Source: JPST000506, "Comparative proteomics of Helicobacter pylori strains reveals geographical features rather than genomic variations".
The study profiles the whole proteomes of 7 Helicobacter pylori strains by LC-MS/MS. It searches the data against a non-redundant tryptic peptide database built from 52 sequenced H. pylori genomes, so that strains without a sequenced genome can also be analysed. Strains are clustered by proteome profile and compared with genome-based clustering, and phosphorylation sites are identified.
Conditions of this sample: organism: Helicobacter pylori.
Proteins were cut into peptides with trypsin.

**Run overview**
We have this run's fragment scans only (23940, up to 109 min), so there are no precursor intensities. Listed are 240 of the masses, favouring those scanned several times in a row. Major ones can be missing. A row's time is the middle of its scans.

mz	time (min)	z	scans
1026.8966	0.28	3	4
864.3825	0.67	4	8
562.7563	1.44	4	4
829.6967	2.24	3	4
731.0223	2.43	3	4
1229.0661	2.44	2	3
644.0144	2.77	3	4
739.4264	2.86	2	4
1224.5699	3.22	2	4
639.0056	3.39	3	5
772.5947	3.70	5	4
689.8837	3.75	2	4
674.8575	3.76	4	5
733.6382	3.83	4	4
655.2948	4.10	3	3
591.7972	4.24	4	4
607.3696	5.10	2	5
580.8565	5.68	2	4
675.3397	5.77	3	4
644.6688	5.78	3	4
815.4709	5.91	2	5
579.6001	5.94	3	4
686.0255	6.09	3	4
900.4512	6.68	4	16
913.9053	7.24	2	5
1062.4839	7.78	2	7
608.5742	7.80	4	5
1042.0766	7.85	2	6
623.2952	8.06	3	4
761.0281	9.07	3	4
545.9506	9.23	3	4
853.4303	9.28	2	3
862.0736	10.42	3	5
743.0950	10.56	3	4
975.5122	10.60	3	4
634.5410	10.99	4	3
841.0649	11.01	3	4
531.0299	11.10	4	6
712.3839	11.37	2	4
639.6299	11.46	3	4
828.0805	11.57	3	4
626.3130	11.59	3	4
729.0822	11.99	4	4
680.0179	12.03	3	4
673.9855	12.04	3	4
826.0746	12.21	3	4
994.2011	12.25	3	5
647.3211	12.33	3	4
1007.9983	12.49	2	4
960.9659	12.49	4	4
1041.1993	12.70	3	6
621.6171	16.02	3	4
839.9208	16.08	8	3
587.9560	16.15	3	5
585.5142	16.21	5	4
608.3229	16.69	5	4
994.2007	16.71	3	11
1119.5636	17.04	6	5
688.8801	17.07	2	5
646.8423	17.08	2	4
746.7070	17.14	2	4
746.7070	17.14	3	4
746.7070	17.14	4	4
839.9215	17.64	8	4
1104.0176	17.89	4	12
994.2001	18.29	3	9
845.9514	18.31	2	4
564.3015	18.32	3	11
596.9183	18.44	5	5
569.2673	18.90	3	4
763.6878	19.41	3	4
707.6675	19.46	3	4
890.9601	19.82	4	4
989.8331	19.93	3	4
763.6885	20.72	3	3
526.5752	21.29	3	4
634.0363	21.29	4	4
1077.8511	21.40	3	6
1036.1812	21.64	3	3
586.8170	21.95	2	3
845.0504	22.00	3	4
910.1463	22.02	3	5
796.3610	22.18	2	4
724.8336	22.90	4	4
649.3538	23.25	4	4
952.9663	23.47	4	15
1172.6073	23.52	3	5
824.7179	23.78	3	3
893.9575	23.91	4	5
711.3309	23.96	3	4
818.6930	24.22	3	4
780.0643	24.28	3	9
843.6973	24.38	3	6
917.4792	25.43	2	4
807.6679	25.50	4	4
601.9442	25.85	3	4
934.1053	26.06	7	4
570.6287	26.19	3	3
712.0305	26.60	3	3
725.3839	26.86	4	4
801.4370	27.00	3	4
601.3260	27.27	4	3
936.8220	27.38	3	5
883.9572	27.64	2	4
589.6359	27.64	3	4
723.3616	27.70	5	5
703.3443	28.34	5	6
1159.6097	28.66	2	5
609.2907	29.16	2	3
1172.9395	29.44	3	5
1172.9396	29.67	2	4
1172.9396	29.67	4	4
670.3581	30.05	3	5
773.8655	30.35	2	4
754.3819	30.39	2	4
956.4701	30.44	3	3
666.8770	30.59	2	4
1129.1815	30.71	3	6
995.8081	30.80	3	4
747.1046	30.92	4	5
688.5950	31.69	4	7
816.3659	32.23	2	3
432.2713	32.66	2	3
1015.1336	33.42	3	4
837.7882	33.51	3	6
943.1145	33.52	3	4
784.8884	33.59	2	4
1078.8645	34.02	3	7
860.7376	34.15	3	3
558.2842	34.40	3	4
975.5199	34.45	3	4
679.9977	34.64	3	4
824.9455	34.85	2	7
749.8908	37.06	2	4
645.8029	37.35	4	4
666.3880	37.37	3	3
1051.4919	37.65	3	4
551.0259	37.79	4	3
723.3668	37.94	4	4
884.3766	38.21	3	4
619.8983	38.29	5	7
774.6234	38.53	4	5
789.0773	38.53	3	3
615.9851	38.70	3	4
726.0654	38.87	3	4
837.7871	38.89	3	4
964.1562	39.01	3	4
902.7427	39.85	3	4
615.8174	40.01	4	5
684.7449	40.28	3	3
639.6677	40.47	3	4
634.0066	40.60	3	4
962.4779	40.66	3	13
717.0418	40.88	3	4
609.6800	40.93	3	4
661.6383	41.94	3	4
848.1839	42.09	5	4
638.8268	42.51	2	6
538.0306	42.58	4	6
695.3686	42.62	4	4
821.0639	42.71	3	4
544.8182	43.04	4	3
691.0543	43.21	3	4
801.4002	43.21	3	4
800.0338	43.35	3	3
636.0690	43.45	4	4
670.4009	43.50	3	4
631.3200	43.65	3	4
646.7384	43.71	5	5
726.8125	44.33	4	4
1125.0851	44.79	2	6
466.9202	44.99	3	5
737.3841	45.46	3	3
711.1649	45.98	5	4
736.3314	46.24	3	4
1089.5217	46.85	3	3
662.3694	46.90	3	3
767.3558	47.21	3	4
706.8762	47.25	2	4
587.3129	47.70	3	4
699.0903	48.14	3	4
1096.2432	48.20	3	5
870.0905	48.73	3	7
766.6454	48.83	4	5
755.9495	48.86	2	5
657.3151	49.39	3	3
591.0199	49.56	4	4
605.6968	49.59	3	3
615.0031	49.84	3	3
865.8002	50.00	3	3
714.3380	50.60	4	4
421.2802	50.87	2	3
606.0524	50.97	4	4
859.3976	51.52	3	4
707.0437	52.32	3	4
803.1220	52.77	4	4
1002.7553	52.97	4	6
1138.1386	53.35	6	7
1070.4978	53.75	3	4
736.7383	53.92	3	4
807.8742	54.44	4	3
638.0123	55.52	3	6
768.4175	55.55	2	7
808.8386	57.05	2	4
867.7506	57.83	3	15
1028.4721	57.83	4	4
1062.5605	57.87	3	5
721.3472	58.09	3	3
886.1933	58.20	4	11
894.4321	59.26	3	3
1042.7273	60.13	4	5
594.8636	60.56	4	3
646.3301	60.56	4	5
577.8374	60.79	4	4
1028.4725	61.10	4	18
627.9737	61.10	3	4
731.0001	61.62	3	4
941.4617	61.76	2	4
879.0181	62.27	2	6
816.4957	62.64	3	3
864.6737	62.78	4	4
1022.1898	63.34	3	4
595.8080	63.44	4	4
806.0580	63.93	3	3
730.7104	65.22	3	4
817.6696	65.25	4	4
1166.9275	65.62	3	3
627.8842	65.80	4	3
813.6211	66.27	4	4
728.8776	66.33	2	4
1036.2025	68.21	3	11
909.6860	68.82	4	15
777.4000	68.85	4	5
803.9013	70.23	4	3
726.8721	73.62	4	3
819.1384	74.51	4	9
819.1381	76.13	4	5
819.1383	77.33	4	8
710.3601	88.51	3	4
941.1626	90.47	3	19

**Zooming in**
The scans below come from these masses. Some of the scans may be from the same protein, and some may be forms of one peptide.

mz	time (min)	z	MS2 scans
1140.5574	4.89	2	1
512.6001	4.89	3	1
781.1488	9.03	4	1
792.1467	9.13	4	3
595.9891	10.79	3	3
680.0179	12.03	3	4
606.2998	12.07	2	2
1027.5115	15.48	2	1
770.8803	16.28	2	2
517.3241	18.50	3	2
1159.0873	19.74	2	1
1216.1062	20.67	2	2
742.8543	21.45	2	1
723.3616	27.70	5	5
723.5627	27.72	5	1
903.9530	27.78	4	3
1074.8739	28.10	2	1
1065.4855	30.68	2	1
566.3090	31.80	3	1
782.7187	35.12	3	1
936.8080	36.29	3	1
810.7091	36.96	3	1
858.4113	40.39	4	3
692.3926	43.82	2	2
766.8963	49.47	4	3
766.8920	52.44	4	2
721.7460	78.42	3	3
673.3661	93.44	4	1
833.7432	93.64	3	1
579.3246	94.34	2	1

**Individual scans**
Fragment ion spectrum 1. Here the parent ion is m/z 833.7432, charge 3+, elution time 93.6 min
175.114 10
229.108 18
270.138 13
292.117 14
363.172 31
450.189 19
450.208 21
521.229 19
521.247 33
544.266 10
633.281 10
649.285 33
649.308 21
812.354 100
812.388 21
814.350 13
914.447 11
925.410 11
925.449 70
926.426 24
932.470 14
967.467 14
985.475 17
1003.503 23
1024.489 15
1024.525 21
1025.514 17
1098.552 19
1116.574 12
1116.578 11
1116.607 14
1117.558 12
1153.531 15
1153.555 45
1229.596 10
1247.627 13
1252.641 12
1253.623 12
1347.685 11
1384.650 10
Candidate: VSTATSSQGLALMVEVLYQASGMR
Match confidence: 0.90
From: 2-oxoacid:ferredoxin oxidoreductase subunit alpha (RGC53_05220, A0A293SDE7)
Fragment annotation:
450.208	y4
521.247	y5
649.308	y6
812.388	y7
914.447	b10-H2O
925.449	y8
932.470	b10
1003.503	b11
1024.525	y9
1116.578	b12
1153.555	y10
1229.596	b13-H2O
1247.627	b13
1252.641	y11

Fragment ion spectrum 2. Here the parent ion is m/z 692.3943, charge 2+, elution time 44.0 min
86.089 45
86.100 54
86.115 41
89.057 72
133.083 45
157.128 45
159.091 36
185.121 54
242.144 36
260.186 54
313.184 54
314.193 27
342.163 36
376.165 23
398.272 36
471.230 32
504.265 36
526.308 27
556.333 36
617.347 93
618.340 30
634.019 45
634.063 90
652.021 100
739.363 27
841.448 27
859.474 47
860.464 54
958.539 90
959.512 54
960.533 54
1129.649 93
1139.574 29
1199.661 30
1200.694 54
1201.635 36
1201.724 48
Candidate: AIAGLVEILDELK
Match confidence: 0.90
From: a variant or close relative of Adenosylmethionine-8-amino-7-oxononanoate aminotransferase (bioA, A0ABD4B529)
Fragment annotation:
313.184	b4
504.265	y4
617.347	y5
859.474	y7
958.539	y8

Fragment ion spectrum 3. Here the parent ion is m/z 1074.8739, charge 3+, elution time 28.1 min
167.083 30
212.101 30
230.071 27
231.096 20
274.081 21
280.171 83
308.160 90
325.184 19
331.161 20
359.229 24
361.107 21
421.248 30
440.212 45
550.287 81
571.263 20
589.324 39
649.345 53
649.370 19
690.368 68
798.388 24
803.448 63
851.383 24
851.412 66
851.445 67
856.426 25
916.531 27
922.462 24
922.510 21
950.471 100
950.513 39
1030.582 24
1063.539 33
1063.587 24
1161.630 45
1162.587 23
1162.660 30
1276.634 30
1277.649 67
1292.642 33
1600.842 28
Candidate: [Carbamidomethyl]-HLIEVSDVINDTTQPNLDMNLLTTEIAR
Match confidence: 0.60
Other candidates: H[Carbamidomethyl]LIEVSDVINDTTQPNLDMNLLTTEIAR - 0.15
The doubt is over which residue is modified.
From: Penicillin-binding protein activator LpoB (lpoB, A0AB37UYN0), if the peptide is right
Fragment annotation, assuming the first:
212.101	internal PN
231.096	internal TE
280.171	a2
325.184	b5++
331.161	internal TTQ
359.229	y3
421.248	b3
440.212	internal PNLD
550.287	b4
589.324	y5
649.370	b5
690.368	y6
803.448	y7
851.412	b7
856.426	y15-NH3++
916.531	y8
950.513	b8
1030.582	y9
1063.587	b9
1161.630	y10
1276.634	y11
1292.642	b11
1600.842	y14

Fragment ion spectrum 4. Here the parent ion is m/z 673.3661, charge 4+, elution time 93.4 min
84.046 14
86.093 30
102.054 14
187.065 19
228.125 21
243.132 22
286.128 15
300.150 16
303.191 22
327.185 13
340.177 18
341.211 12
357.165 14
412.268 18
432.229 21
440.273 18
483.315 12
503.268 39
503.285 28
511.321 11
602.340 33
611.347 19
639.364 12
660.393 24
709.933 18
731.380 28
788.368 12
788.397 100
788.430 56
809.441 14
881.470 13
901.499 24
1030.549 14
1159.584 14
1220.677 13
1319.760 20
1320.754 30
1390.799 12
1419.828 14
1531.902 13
Candidate: VGLGLAQNKPLEVVLEELGEVAEGVK
Match confidence: 0.90
From: Glycerol-3-phosphate dehydrogenase [NAD(P)+] (gpsA, O25614)
Fragment annotation:
102.054	immonium E
503.285	y5
511.321	b6
602.340	y6
660.393	b13++
709.933	b14++
731.380	y7
788.430	y8
901.499	y9
1030.549	y10
1159.584	y11
1220.677	b12
1319.760	b13
1320.754	b13 isotope
1531.902	b15

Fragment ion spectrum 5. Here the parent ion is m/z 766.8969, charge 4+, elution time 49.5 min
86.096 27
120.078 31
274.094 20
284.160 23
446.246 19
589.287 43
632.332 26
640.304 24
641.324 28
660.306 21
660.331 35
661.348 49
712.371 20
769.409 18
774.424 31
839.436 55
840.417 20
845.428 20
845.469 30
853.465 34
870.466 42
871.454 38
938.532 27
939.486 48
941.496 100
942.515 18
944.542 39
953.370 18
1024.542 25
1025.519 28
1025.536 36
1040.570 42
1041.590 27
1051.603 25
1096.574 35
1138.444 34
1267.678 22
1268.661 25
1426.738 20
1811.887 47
Candidate: APYTNLPIAVLVNGGSASASEIVAGALQ[Deamidated]DHK
Match confidence: 0.60
From: PDZ domain-containing protein (F7218_02155, A0A7K1NZ75), if the peptide is right
Fragment annotation:
86.096	immonium L/I
641.324	y5
660.331	b6
661.348	y13-H2O++
840.417	y8
870.466	b8
939.486	y9
941.496	b9
1040.570	b10
1268.661	y12

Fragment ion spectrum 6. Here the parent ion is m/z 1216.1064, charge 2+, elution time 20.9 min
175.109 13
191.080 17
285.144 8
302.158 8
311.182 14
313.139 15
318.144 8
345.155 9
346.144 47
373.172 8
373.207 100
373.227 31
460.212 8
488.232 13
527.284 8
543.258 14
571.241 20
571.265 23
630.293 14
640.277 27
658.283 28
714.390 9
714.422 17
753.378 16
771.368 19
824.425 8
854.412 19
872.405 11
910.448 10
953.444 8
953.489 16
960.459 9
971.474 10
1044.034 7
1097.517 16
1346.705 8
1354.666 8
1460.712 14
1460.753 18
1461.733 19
Candidate: [Gln->pyro-Glu]-QPHPQSLTVGGVTSVMDILDPTR
Match confidence: 0.90
From: Nickel-dependent hydrogenase large subunit (F7218_07490, A0A7K1P1Y1)
Fragment annotation:
191.080	b2-H2O
346.144	b3
373.227	y3
527.284	internal PQSLT
571.265	b5
640.277	b6-H2O
658.283	b6
714.422	y6
753.378	b7-H2O
771.368	b7
854.412	b8-H2O
953.489	b9-H2O
1346.705	y12
1354.666	b14-H2O
1460.753	y14

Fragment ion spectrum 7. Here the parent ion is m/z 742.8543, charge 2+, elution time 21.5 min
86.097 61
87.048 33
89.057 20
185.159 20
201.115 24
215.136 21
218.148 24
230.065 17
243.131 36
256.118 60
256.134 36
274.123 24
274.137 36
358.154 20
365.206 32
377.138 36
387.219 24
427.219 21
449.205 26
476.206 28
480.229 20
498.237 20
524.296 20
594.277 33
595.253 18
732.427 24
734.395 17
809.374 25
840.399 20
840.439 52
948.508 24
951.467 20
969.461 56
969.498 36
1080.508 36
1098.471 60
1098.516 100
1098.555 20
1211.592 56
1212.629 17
Candidate: SSVIEEVFNDFAK
Match confidence: 0.99
From: 2-oxoacid:ferredoxin oxidoreductase subunit alpha (RGC53_05220, A0A293SDE7)
Fragment annotation:
86.097	immonium L/I
215.136	internal IE-CO
218.148	y2
243.131	internal IE
256.134	b3-H2O
274.137	b3
387.219	b4
594.277	y5
840.439	y7
951.467	y8-H2O
969.461	y8
1080.508	y9-H2O
1098.516	y9
1211.592	y10

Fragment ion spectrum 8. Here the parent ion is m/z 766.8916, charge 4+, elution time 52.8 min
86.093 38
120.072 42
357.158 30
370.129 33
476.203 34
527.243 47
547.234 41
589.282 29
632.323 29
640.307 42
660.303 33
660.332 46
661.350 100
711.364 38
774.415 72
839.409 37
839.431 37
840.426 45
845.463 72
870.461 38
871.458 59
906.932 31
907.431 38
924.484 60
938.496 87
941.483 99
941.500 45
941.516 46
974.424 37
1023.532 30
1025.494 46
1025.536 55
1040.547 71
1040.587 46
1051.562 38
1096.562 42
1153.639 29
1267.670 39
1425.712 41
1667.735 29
Candidate: APYTNLPIAVLVN[Deamidated]GGSASASEIVAGALQDHK
Match confidence: 0.85
From: PDZ domain-containing protein (F7218_02155, A0A7K1NZ75)
Fragment annotation:
86.093	immonium L/I
527.243	y4
660.332	b6
661.350	y13-NH3++
711.364	y6
839.431	y8
840.426	y18-H2O++
870.461	b8
906.932	y19++
907.431	y19++ isotope
924.484	b9-NH3
938.496	y9
941.516	b9
1023.532	b10-NH3
1040.587	b10
1051.562	y10
1153.639	b11
1267.670	y12
1425.712	y14

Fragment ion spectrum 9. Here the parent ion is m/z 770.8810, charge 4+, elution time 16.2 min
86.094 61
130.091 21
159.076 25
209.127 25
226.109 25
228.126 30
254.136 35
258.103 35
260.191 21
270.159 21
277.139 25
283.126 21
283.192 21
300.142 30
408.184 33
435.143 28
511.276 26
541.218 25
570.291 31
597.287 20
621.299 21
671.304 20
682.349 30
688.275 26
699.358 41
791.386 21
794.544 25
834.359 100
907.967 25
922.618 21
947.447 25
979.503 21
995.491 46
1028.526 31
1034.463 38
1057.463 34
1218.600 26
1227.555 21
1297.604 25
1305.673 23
Candidate: QEPAPVVEEKPAVESGTIIASIYFDFDK at M+1
Match confidence: 0.50
Other candidates: EEPAPVVEEKPAVESGTIIASIYFDFDK - 0.10
Another sequence also explains some of the peaks.
From: Outer membrane protein Omp18 (HK440_06255, A0A2T6R3Y4), if the peptide is right
Fragment annotation, assuming the first:
86.094	immonium L/I
408.184	b4-H2O
671.304	y5
834.359	y6
947.447	y7
979.503	b19-NH3++
1034.463	y8
1218.600	y10

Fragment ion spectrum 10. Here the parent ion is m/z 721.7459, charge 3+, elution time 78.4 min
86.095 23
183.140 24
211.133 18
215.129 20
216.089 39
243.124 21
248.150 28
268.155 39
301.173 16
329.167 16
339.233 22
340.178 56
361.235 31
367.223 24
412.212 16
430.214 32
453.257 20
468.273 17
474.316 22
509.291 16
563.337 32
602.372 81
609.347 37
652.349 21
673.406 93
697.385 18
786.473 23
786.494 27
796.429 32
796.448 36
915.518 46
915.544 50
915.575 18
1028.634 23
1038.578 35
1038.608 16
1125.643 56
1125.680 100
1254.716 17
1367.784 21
Candidate: SGAITPVAVLEPIEIAGAIITK
Match confidence: 0.90
From: a variant or close relative of DNA ligase (ligA, O25336)
Fragment annotation:
86.095	immonium L/I
361.235	y3
412.212	b5-H2O
474.316	y4
563.337	y11++
602.372	y6
673.406	y7
697.385	b8
786.494	y8
796.448	b9
915.544	y9
1028.634	y10
1038.578	b11
1038.608	y21++
1125.680	y11
1254.716	y12
1367.784	y13

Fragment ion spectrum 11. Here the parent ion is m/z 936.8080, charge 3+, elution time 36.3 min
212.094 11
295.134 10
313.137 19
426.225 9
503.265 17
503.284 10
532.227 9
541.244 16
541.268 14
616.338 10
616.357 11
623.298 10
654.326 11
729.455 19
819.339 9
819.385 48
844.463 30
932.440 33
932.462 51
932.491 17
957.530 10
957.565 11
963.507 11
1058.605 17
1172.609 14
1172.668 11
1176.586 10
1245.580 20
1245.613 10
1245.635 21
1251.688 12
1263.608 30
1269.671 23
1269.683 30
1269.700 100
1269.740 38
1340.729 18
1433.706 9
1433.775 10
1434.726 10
Candidate: SSLGLIYDLPFSVM[Oxidation]PNTLDLINELK
Match confidence: 0.90
From: 23S rRNA (Guanosine(2251)-2'-O)-methyltransferase RlmB (rlmB, A0AAW8XDL6)
Fragment annotation:
503.284	y4
616.357	y5
729.455	y6
844.463	y7
957.565	y8
1058.605	y9
1172.668	y10
1251.688	y11-H2O
1269.700	y11

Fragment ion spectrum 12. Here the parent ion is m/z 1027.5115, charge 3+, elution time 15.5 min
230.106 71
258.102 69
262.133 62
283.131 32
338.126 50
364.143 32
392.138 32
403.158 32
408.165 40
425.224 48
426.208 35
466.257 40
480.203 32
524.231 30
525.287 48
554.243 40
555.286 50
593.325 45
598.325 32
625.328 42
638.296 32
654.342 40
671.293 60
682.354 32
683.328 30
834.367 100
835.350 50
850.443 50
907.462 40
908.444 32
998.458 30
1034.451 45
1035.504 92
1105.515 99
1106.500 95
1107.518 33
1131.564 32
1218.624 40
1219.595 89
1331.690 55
Candidate: EEPAPVVEEKPAVESGTIIASIYFDFDK
Match confidence: 0.40
Other candidates: QEPAPVVEEKPAVESGTIIASIYFDFDK at M+1 - 0.20
Another sequence also explains some of the peaks.
From: Outer membrane protein Omp18 (HK440_06255, A0A2T6R3Y4) (or a close relative), if the peptide is right
Fragment annotation, assuming the first:
524.231	b5
671.293	y5
834.367	y6
1105.515	y9
1218.624	y10
1331.690	y11

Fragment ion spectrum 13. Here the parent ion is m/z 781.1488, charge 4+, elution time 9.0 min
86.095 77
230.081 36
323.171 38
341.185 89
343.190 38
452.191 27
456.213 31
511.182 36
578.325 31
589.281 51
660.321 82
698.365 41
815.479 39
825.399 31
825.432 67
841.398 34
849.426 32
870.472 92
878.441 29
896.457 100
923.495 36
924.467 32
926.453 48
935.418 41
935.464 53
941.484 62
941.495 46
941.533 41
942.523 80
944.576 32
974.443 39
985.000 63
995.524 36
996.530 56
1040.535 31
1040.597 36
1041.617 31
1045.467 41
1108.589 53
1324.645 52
Candidate: APYTDLPIAVLVNGGSASASEIVAGALQDH[Carbamidomethyl]K
Match confidence: 0.30
Other candidates: APYTDLPIAVLVNGGSASASEIVAGALQD[Carbamidomethyl]HK - 0.05
The doubt is over which residue is modified.
From: PDZ domain-containing protein (F7218_02155, A0A7K1NZ75) (or a close relative), if the peptide is right
Fragment annotation, assuming the first:
86.095	immonium L/I
698.365	y13++
849.426	y17++
878.441	y8-H2O
896.457	y8
926.453	y19-NH3++
995.524	y9

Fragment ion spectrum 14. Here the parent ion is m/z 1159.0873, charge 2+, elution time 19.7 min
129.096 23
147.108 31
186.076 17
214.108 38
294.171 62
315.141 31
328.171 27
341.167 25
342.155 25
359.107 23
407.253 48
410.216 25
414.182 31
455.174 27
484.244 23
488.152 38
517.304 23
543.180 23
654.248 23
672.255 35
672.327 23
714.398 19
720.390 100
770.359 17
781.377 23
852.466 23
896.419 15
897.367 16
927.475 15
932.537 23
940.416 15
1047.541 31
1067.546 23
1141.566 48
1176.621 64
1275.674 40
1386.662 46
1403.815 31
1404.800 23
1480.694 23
Candidate: ALNDEELEKVEDLVNAQIFK
Match confidence: 0.60
From: Alanine--tRNA ligase (alaS, Q9ZJY5), if the peptide is right
Fragment annotation:
720.390	y6
897.367	b8-NH3
932.537	y8
1141.566	b10
1176.621	y10
1275.674	y11
1403.815	y12
1480.694	b13-H2O

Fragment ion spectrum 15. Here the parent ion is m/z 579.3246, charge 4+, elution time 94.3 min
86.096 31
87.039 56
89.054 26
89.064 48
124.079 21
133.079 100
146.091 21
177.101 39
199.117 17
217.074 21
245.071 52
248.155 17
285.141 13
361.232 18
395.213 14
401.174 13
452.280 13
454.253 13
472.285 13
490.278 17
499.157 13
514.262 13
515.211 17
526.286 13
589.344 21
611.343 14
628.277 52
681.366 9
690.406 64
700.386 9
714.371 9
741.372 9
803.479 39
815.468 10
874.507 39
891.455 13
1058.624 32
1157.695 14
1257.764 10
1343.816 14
Candidate: DEVGNIITQSVVALAITVELTK at M+1
Match confidence: 0.90
From: 2-oxoacid:acceptor oxidoreductase family protein (oorC, A0A0J8K0E3)
Fragment annotation:
86.096	immonium L/I
245.071	b2
248.155	y2
401.174	b4
472.285	y4-H2O
490.278	y4
515.211	b5
589.344	y5
628.277	b6
690.406	y6
741.372	b7
803.479	y7
874.507	y8
1058.624	y10
1157.695	y11
1343.816	y13

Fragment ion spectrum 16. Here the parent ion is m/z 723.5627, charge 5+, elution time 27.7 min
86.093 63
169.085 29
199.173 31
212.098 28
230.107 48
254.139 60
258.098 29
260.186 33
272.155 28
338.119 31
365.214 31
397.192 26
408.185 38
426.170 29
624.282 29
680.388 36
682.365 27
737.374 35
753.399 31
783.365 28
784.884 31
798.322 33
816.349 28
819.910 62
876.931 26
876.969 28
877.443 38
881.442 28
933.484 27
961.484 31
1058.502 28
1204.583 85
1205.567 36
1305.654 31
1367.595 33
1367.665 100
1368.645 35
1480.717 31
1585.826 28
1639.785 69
Candidate: QEPAPVVEEKPAVESGTIIASIYFDFDKYEIK at M+1
Match confidence: 0.35
Other candidates: EEPAPVVEEKPAVESGTIIASIYFDFDKYEIK - 0.20
Another sequence also explains some of the peaks.
From: Outer membrane protein Omp18 (HK440_06255, A0A2T6R3Y4), if the peptide is right
Fragment annotation, assuming the first:
365.214	internal PAPV
408.185	b4-H2O
680.388	y5
819.910	y13++
1204.583	y9
1367.665	y10
1480.717	y11
1585.826	y28-NH3++

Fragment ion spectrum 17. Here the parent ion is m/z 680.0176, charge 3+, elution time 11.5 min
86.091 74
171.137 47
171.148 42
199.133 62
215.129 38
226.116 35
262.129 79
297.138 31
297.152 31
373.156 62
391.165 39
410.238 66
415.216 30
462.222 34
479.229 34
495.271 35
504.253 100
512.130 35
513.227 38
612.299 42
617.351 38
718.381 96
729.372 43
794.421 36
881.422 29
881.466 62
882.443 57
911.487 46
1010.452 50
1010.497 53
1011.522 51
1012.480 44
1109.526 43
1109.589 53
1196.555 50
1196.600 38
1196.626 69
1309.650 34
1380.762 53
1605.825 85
Candidate: VVSFPQALSVEYTLLEDK
Match confidence: 0.90
From: RNA-binding protein (BIZ48_06950, A0A0J8H538)
Fragment annotation:
171.148	a2
410.238	internal PQAL
617.351	y5
794.421	y14-H2O++
881.466	y7
911.487	b9-H2O
1010.497	y8
1109.589	y9
1196.600	y10
1605.825	y14

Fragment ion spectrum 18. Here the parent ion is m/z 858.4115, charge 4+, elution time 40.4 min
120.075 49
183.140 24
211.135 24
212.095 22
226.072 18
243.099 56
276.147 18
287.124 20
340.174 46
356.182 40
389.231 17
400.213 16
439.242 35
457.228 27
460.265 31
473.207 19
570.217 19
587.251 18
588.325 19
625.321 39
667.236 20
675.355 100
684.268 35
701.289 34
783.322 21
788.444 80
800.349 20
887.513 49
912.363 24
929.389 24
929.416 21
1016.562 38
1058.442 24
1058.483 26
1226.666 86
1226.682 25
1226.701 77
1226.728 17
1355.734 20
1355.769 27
Candidate: NQLTSVGDEGGFAPNFNNNVEPLEVISQAIEK
Match confidence: 0.90
From: a variant or close relative of Enolase (eno, P48285)
Fragment annotation:
389.231	y3
400.213	internal ISQA
460.265	y4
587.251	internal PNFNN
588.325	y5
625.321	b6-H2O
675.355	y6
788.444	y7
887.513	y8
1016.562	y9
1058.483	b11
1226.701	y11
1355.734	y12

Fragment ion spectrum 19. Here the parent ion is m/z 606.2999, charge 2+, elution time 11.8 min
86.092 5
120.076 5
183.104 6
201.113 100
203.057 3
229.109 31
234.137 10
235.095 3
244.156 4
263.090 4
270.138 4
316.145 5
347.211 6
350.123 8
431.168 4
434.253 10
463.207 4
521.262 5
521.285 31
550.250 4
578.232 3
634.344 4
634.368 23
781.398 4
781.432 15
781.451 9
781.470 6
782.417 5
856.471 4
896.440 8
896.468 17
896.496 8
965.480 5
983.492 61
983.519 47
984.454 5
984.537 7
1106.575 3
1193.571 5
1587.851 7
Candidate: DLSDFLSSLSK
Match confidence: 0.99
From: Ribosomal RNA small subunit methyltransferase H (rsmH, A0ABD7CCL3)
Fragment annotation:
120.076	immonium F
234.137	y2
316.145	b3
431.168	b4
434.253	y4
521.285	y5
578.232	b5
634.368	y6
781.432	y7
896.468	y8
965.480	y9-H2O
983.492	y9

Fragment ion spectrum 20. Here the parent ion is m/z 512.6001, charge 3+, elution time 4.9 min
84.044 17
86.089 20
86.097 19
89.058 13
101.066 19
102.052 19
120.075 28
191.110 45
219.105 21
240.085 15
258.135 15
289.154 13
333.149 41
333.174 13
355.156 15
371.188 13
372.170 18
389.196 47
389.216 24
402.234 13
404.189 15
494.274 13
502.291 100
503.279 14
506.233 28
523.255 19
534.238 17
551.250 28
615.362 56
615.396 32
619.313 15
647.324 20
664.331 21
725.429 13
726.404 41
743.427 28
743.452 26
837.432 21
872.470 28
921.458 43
Candidate: AFNAFLEQLLNQK
Match confidence: 0.99
From: Alanine racemase (alr, A0ABD7CCY0)
Fragment annotation:
84.044	immonium E-H2O
86.097	immonium L/I
389.216	y3
404.189	b4
502.291	y4
534.238	b5-NH3
647.324	b6-NH3
726.404	y6-NH3
743.452	y6
872.470	y7
921.458	b8

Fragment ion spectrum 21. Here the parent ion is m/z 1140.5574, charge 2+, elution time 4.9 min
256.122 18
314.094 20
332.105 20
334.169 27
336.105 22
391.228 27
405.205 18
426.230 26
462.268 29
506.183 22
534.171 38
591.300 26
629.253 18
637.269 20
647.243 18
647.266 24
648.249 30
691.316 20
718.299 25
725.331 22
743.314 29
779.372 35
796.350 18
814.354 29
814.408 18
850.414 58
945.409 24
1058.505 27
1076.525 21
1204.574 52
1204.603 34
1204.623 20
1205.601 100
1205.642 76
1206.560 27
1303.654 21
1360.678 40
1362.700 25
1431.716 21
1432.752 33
Candidate: LSEDGYLAAGVPGTVAGMEAMLK
Match confidence: 0.90
From: Glutathione hydrolase proenzyme (BIZ48_07095, A0A1Q9JC25)
Fragment annotation:
314.094	internal SED-H2O
332.105	internal SED
391.228	y3
426.230	internal PGTVA
462.268	y4
591.300	y5
647.266	b6-H2O
779.372	y7
850.414	y8
1058.505	b11-H2O
1076.525	b11
1204.603	y12
1303.654	y13
1360.678	y14
1431.716	y15

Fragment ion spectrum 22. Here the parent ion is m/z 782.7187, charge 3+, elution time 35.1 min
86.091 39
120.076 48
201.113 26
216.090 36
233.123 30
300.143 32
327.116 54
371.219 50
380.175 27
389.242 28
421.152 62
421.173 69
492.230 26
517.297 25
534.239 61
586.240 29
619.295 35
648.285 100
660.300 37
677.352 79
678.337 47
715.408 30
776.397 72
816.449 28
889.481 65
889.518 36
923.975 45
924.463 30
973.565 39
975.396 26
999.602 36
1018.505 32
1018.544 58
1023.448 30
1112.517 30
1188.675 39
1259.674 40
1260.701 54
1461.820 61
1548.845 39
Candidate: [Carbamidomethyl]-TFDLNPNDIAGLELVC[Carbamidomethyl]QTLR
Match confidence: 0.35
From: 1-deoxy-D-xylulose-5-phosphate synthase (dxs, O25121), if the peptide is right
Fragment annotation:
421.173	b3
660.300	y5-NH3
677.352	y5
776.397	y6
889.481	y7
1018.544	y8
1259.674	y11

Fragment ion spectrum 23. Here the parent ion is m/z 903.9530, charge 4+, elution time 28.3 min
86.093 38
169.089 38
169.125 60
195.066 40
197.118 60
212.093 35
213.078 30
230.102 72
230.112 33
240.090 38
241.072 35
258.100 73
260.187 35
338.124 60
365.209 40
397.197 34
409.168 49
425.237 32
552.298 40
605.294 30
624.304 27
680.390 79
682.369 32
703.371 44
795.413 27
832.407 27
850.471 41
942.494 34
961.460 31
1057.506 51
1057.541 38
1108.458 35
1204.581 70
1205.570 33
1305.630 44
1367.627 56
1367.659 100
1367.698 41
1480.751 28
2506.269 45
Candidate: QEPAPVVEEKPAVESGTIIASIYFDFDKYEIK
Match confidence: 0.75
Other candidates: QEPAPVVEEKPAIESGTIIASVYFDFDKYEIK - 0.15
Another sequence also explains some of the peaks.
From: Outer membrane protein Omp18 (HK440_06255, A0A2T6R3Y4), if the peptide is right
Fragment annotation, assuming the first:
230.112	a2
409.168	b4-NH3
425.237	internal PVVE
552.298	y4
605.294	b6-NH3
680.390	y5
682.369	internal PVVEEK
703.371	b7-H2O
795.413	y6
832.407	b8-H2O
942.494	y7
961.460	b9-H2O
1057.506	y8
1204.581	y9
1367.659	y10
1480.751	y11
2506.269	y22

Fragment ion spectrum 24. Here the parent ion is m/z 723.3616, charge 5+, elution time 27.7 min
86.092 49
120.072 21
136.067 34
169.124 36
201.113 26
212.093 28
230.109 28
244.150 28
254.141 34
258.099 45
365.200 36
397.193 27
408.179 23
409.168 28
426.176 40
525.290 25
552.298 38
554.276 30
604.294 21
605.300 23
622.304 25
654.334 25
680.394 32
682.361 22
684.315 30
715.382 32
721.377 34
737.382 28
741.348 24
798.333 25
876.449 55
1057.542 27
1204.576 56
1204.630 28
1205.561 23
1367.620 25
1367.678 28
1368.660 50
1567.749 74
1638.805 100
Candidate: QEPAPVVEEKPAVESGTIIASIYFDFDKYEIK
Match confidence: 0.90
From: Outer membrane protein Omp18 (HK440_06255, A0A2T6R3Y4)
Fragment annotation:
230.109	a2
408.179	b4-H2O
409.168	b4-NH3
552.298	y4
554.276	b10++
604.294	b6-H2O
605.300	b6-NH3
680.394	y5
684.315	y10++
721.377	b7
876.449	y14++
1204.576	y9
1204.630	b11
1367.678	y10
1567.749	y12
1638.805	y13

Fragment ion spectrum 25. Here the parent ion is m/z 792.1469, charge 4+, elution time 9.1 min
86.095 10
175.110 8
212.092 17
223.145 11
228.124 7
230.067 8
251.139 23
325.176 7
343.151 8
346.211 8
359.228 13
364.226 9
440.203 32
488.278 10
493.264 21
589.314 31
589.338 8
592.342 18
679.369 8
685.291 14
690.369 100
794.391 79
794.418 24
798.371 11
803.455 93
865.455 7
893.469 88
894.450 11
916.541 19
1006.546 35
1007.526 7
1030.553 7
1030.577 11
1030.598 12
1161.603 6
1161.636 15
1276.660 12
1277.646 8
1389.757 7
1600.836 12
Candidate: HLIEVSDVINDTTQPNLDMNLLTTEIAR
Match confidence: 0.99
From: Penicillin-binding protein activator LpoB (lpoB, A0AB37UYN0)
Fragment annotation:
86.095	immonium L/I
364.226	b3
488.278	y4
589.338	y5
592.342	b5
679.369	b6
685.291	internal PNLDMN
690.369	y6
794.391	b7
803.455	y7
893.469	b8
916.541	y8
1006.546	b9
1030.598	y9
1161.636	y10
1276.660	y11
1389.757	y12
1600.836	y14

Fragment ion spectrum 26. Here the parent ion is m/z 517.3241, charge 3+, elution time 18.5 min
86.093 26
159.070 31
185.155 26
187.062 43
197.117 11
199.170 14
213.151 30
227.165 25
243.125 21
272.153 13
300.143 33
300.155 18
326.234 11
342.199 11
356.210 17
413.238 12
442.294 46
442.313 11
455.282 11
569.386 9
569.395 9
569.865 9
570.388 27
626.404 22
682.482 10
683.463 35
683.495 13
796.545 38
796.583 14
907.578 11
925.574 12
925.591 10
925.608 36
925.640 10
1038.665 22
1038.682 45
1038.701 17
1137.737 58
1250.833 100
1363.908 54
Candidate: DALLVLEILKPVVK
Match confidence: 0.99
From: Dihydrofolate synthase/folylpolyglutamate synthase (F7218_02640, A0A7K1NZA1)
Fragment annotation:
300.155	b3
342.199	internal VLE
413.238	b4
442.294	y4
455.282	internal LVLE
569.386	y10++
570.388	y5
682.482	y12++
925.608	y8
1038.701	y9
1250.833	y11
1363.908	y12

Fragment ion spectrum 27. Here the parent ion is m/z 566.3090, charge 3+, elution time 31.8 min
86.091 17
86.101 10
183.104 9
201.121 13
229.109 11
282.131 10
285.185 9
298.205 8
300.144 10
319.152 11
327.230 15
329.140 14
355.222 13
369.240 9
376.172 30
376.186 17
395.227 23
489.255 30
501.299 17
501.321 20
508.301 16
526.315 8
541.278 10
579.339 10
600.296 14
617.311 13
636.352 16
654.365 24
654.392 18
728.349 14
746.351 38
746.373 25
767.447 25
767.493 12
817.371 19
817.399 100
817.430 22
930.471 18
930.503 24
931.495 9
Candidate: EVALLAGLIAEQLGGDK
Match confidence: 0.90
From: Ribonuclease Y (rny, O25455)
Fragment annotation:
201.121	a2
376.186	y4
395.227	b4-H2O
526.315	b5
579.339	b6-H2O
600.296	y6-NH3
654.392	b7
728.349	y7-H2O
746.373	y7
817.399	y8
930.503	y9

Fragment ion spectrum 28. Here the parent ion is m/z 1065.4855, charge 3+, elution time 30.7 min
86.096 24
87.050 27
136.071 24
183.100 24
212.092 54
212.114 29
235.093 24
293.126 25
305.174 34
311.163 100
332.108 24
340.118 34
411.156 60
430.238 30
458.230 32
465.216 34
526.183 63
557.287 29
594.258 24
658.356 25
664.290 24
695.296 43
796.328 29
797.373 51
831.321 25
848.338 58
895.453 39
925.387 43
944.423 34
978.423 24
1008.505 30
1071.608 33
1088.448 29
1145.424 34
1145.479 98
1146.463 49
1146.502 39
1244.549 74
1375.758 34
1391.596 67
Candidate: QNNADFSAILNAYAPNVFVGYETTEC[Carbamidomethyl]SAK
Match confidence: 0.90
From: a variant or close relative of Alanine--tRNA ligase (alaS, Q9ZJY5)
Fragment annotation:
86.096	immonium L/I
305.174	y3
340.118	b3-NH3
411.156	b4-NH3
465.216	y4
526.183	b5-NH3
594.258	y5
695.296	y6
831.321	b8-NH3
848.338	b8
925.387	y8
944.423	b9-NH3
1088.448	y9
1145.479	y10
1244.549	y11
1391.596	y12

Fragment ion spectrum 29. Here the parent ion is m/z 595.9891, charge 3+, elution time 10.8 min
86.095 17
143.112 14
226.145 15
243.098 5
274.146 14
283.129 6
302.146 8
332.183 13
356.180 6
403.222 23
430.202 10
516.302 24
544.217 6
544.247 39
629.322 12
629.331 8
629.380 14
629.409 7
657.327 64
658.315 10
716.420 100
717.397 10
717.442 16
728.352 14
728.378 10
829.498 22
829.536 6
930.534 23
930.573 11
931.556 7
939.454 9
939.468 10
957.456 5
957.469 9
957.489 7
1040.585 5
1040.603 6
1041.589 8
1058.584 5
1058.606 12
Candidate: none found

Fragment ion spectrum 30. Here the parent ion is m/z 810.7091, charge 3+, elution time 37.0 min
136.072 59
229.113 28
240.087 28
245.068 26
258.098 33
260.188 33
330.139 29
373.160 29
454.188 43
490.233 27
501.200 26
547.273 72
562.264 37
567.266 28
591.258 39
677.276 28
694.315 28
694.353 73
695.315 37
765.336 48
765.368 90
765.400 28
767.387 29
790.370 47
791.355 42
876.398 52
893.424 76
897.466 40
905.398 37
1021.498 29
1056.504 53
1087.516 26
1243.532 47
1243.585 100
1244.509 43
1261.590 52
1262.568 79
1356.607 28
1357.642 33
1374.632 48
Candidate: EQVDIREFEDLYQAFGDDIK
Match confidence: 0.90
From: Type-2 restriction enzyme (F7218_01905, A0A7K1NZ40)
Fragment annotation:
454.188	b4-H2O
547.273	y5
562.264	internal REFE
567.266	b5-H2O
694.353	y6
765.368	y7
876.398	y8-NH3
893.424	y8
1056.504	y9
1261.590	b10
1357.642	b11-NH3
1374.632	b11

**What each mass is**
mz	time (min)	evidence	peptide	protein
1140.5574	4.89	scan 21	LSEDGYLAAGVPGTVAGMEAMLK	Glutathione hydrolase proenzyme (A0A1Q9JC25)
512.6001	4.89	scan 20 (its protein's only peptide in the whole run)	AFNAFLEQLLNQK	alr (rests on one peptide)
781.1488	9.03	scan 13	APYTDLPIAVLVNGGSASASEIVAGALQDH[Carbamidomethyl]K (only a guess)	PDZ domain-containing protein (A0A7K1NZ75) (or a close relative), if the peptide is right
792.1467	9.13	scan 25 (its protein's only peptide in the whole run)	HLIEVSDVINDTTQPNLDMNLLTTEIAR	lpoB (rests on one peptide)
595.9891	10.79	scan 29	unknown	-
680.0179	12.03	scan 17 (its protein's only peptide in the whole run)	VVSFPQALSVEYTLLEDK	RNA-binding protein (A0A0J8H538) (rests on one peptide)
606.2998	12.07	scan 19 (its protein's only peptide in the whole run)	DLSDFLSSLSK	rsmH (rests on one peptide)
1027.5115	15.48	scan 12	EEPAPVVEEKPAVESGTIIASIYFDFDK (only a guess)	Outer membrane protein Omp18 (A0A2T6R3Y4) (or a close relative), if the peptide is right
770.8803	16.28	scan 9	QEPAPVVEEKPAVESGTIIASIYFDFDK at M+1 (only a guess)	Outer membrane protein Omp18 (A0A2T6R3Y4), if the peptide is right
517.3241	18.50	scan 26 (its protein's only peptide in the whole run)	DALLVLEILKPVVK	Dihydrofolate synthase/folylpolyglutamate synthase (A0A7K1NZA1) (rests on one peptide)
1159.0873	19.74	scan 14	ALNDEELEKVEDLVNAQIFK (uncertain)	alaS, if the peptide is right
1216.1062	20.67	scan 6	[Gln->pyro-Glu]-QPHPQSLTVGGVTSVMDILDPTR	Nickel-dependent hydrogenase large subunit (A0A7K1P1Y1)
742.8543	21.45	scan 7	SSVIEEVFNDFAK	2-oxoacid:ferredoxin oxidoreductase subunit alpha (A0A293SDE7)
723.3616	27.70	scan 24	QEPAPVVEEKPAVESGTIIASIYFDFDKYEIK	Outer membrane protein Omp18 (A0A2T6R3Y4)
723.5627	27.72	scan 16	QEPAPVVEEKPAVESGTIIASIYFDFDKYEIK at M+1 (only a guess)	Outer membrane protein Omp18 (A0A2T6R3Y4), if the peptide is right
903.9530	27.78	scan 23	QEPAPVVEEKPAVESGTIIASIYFDFDKYEIK (uncertain)	Outer membrane protein Omp18 (A0A2T6R3Y4), if the peptide is right
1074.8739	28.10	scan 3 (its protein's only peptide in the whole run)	[Carbamidomethyl]-HLIEVSDVINDTTQPNLDMNLLTTEIAR (uncertain)	lpoB, if the peptide is right (rests on one peptide)
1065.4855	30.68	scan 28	QNNADFSAILNAYAPNVFVGYETTEC[Carbamidomethyl]SAK	a variant or close relative of alaS
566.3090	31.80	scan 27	EVALLAGLIAEQLGGDK	rny
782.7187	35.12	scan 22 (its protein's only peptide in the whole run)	[Carbamidomethyl]-TFDLNPNDIAGLELVC[Carbamidomethyl]QTLR (only a guess)	dxs, if the peptide is right (rests on one peptide)
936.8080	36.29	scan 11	SSLGLIYDLPFSVM[Oxidation]PNTLDLINELK	rlmB
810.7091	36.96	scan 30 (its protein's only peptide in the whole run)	EQVDIREFEDLYQAFGDDIK	Type-2 restriction enzyme (A0A7K1NZ40) (rests on one peptide)
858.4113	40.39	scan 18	NQLTSVGDEGGFAPNFNNNVEPLEVISQAIEK	a variant or close relative of eno
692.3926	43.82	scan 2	AIAGLVEILDELK	a variant or close relative of bioA
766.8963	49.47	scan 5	APYTNLPIAVLVNGGSASASEIVAGALQ[Deamidated]DHK (uncertain)	PDZ domain-containing protein (A0A7K1NZ75), if the peptide is right
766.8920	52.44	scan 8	APYTNLPIAVLVN[Deamidated]GGSASASEIVAGALQDHK	PDZ domain-containing protein (A0A7K1NZ75)
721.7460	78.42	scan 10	SGAITPVAVLEPIEIAGAIITK	a variant or close relative of ligA
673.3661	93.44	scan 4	VGLGLAQNKPLEVVLEELGEVAEGVK	gpsA
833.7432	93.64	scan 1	VSTATSSQGLALMVEVLYQASGMR	2-oxoacid:ferredoxin oxidoreductase subunit alpha (A0A293SDE7)
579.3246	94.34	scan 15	DEVGNIITQSVVALAITVELTK at M+1	oorC

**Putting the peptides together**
- Scans 1 and 7: 2 peptides of 2-oxoacid:ferredoxin oxidoreductase subunit alpha (RGC53_05220, A0A293SDE7). These scans cover residues 82-105 and 239-251 of its 407 residues.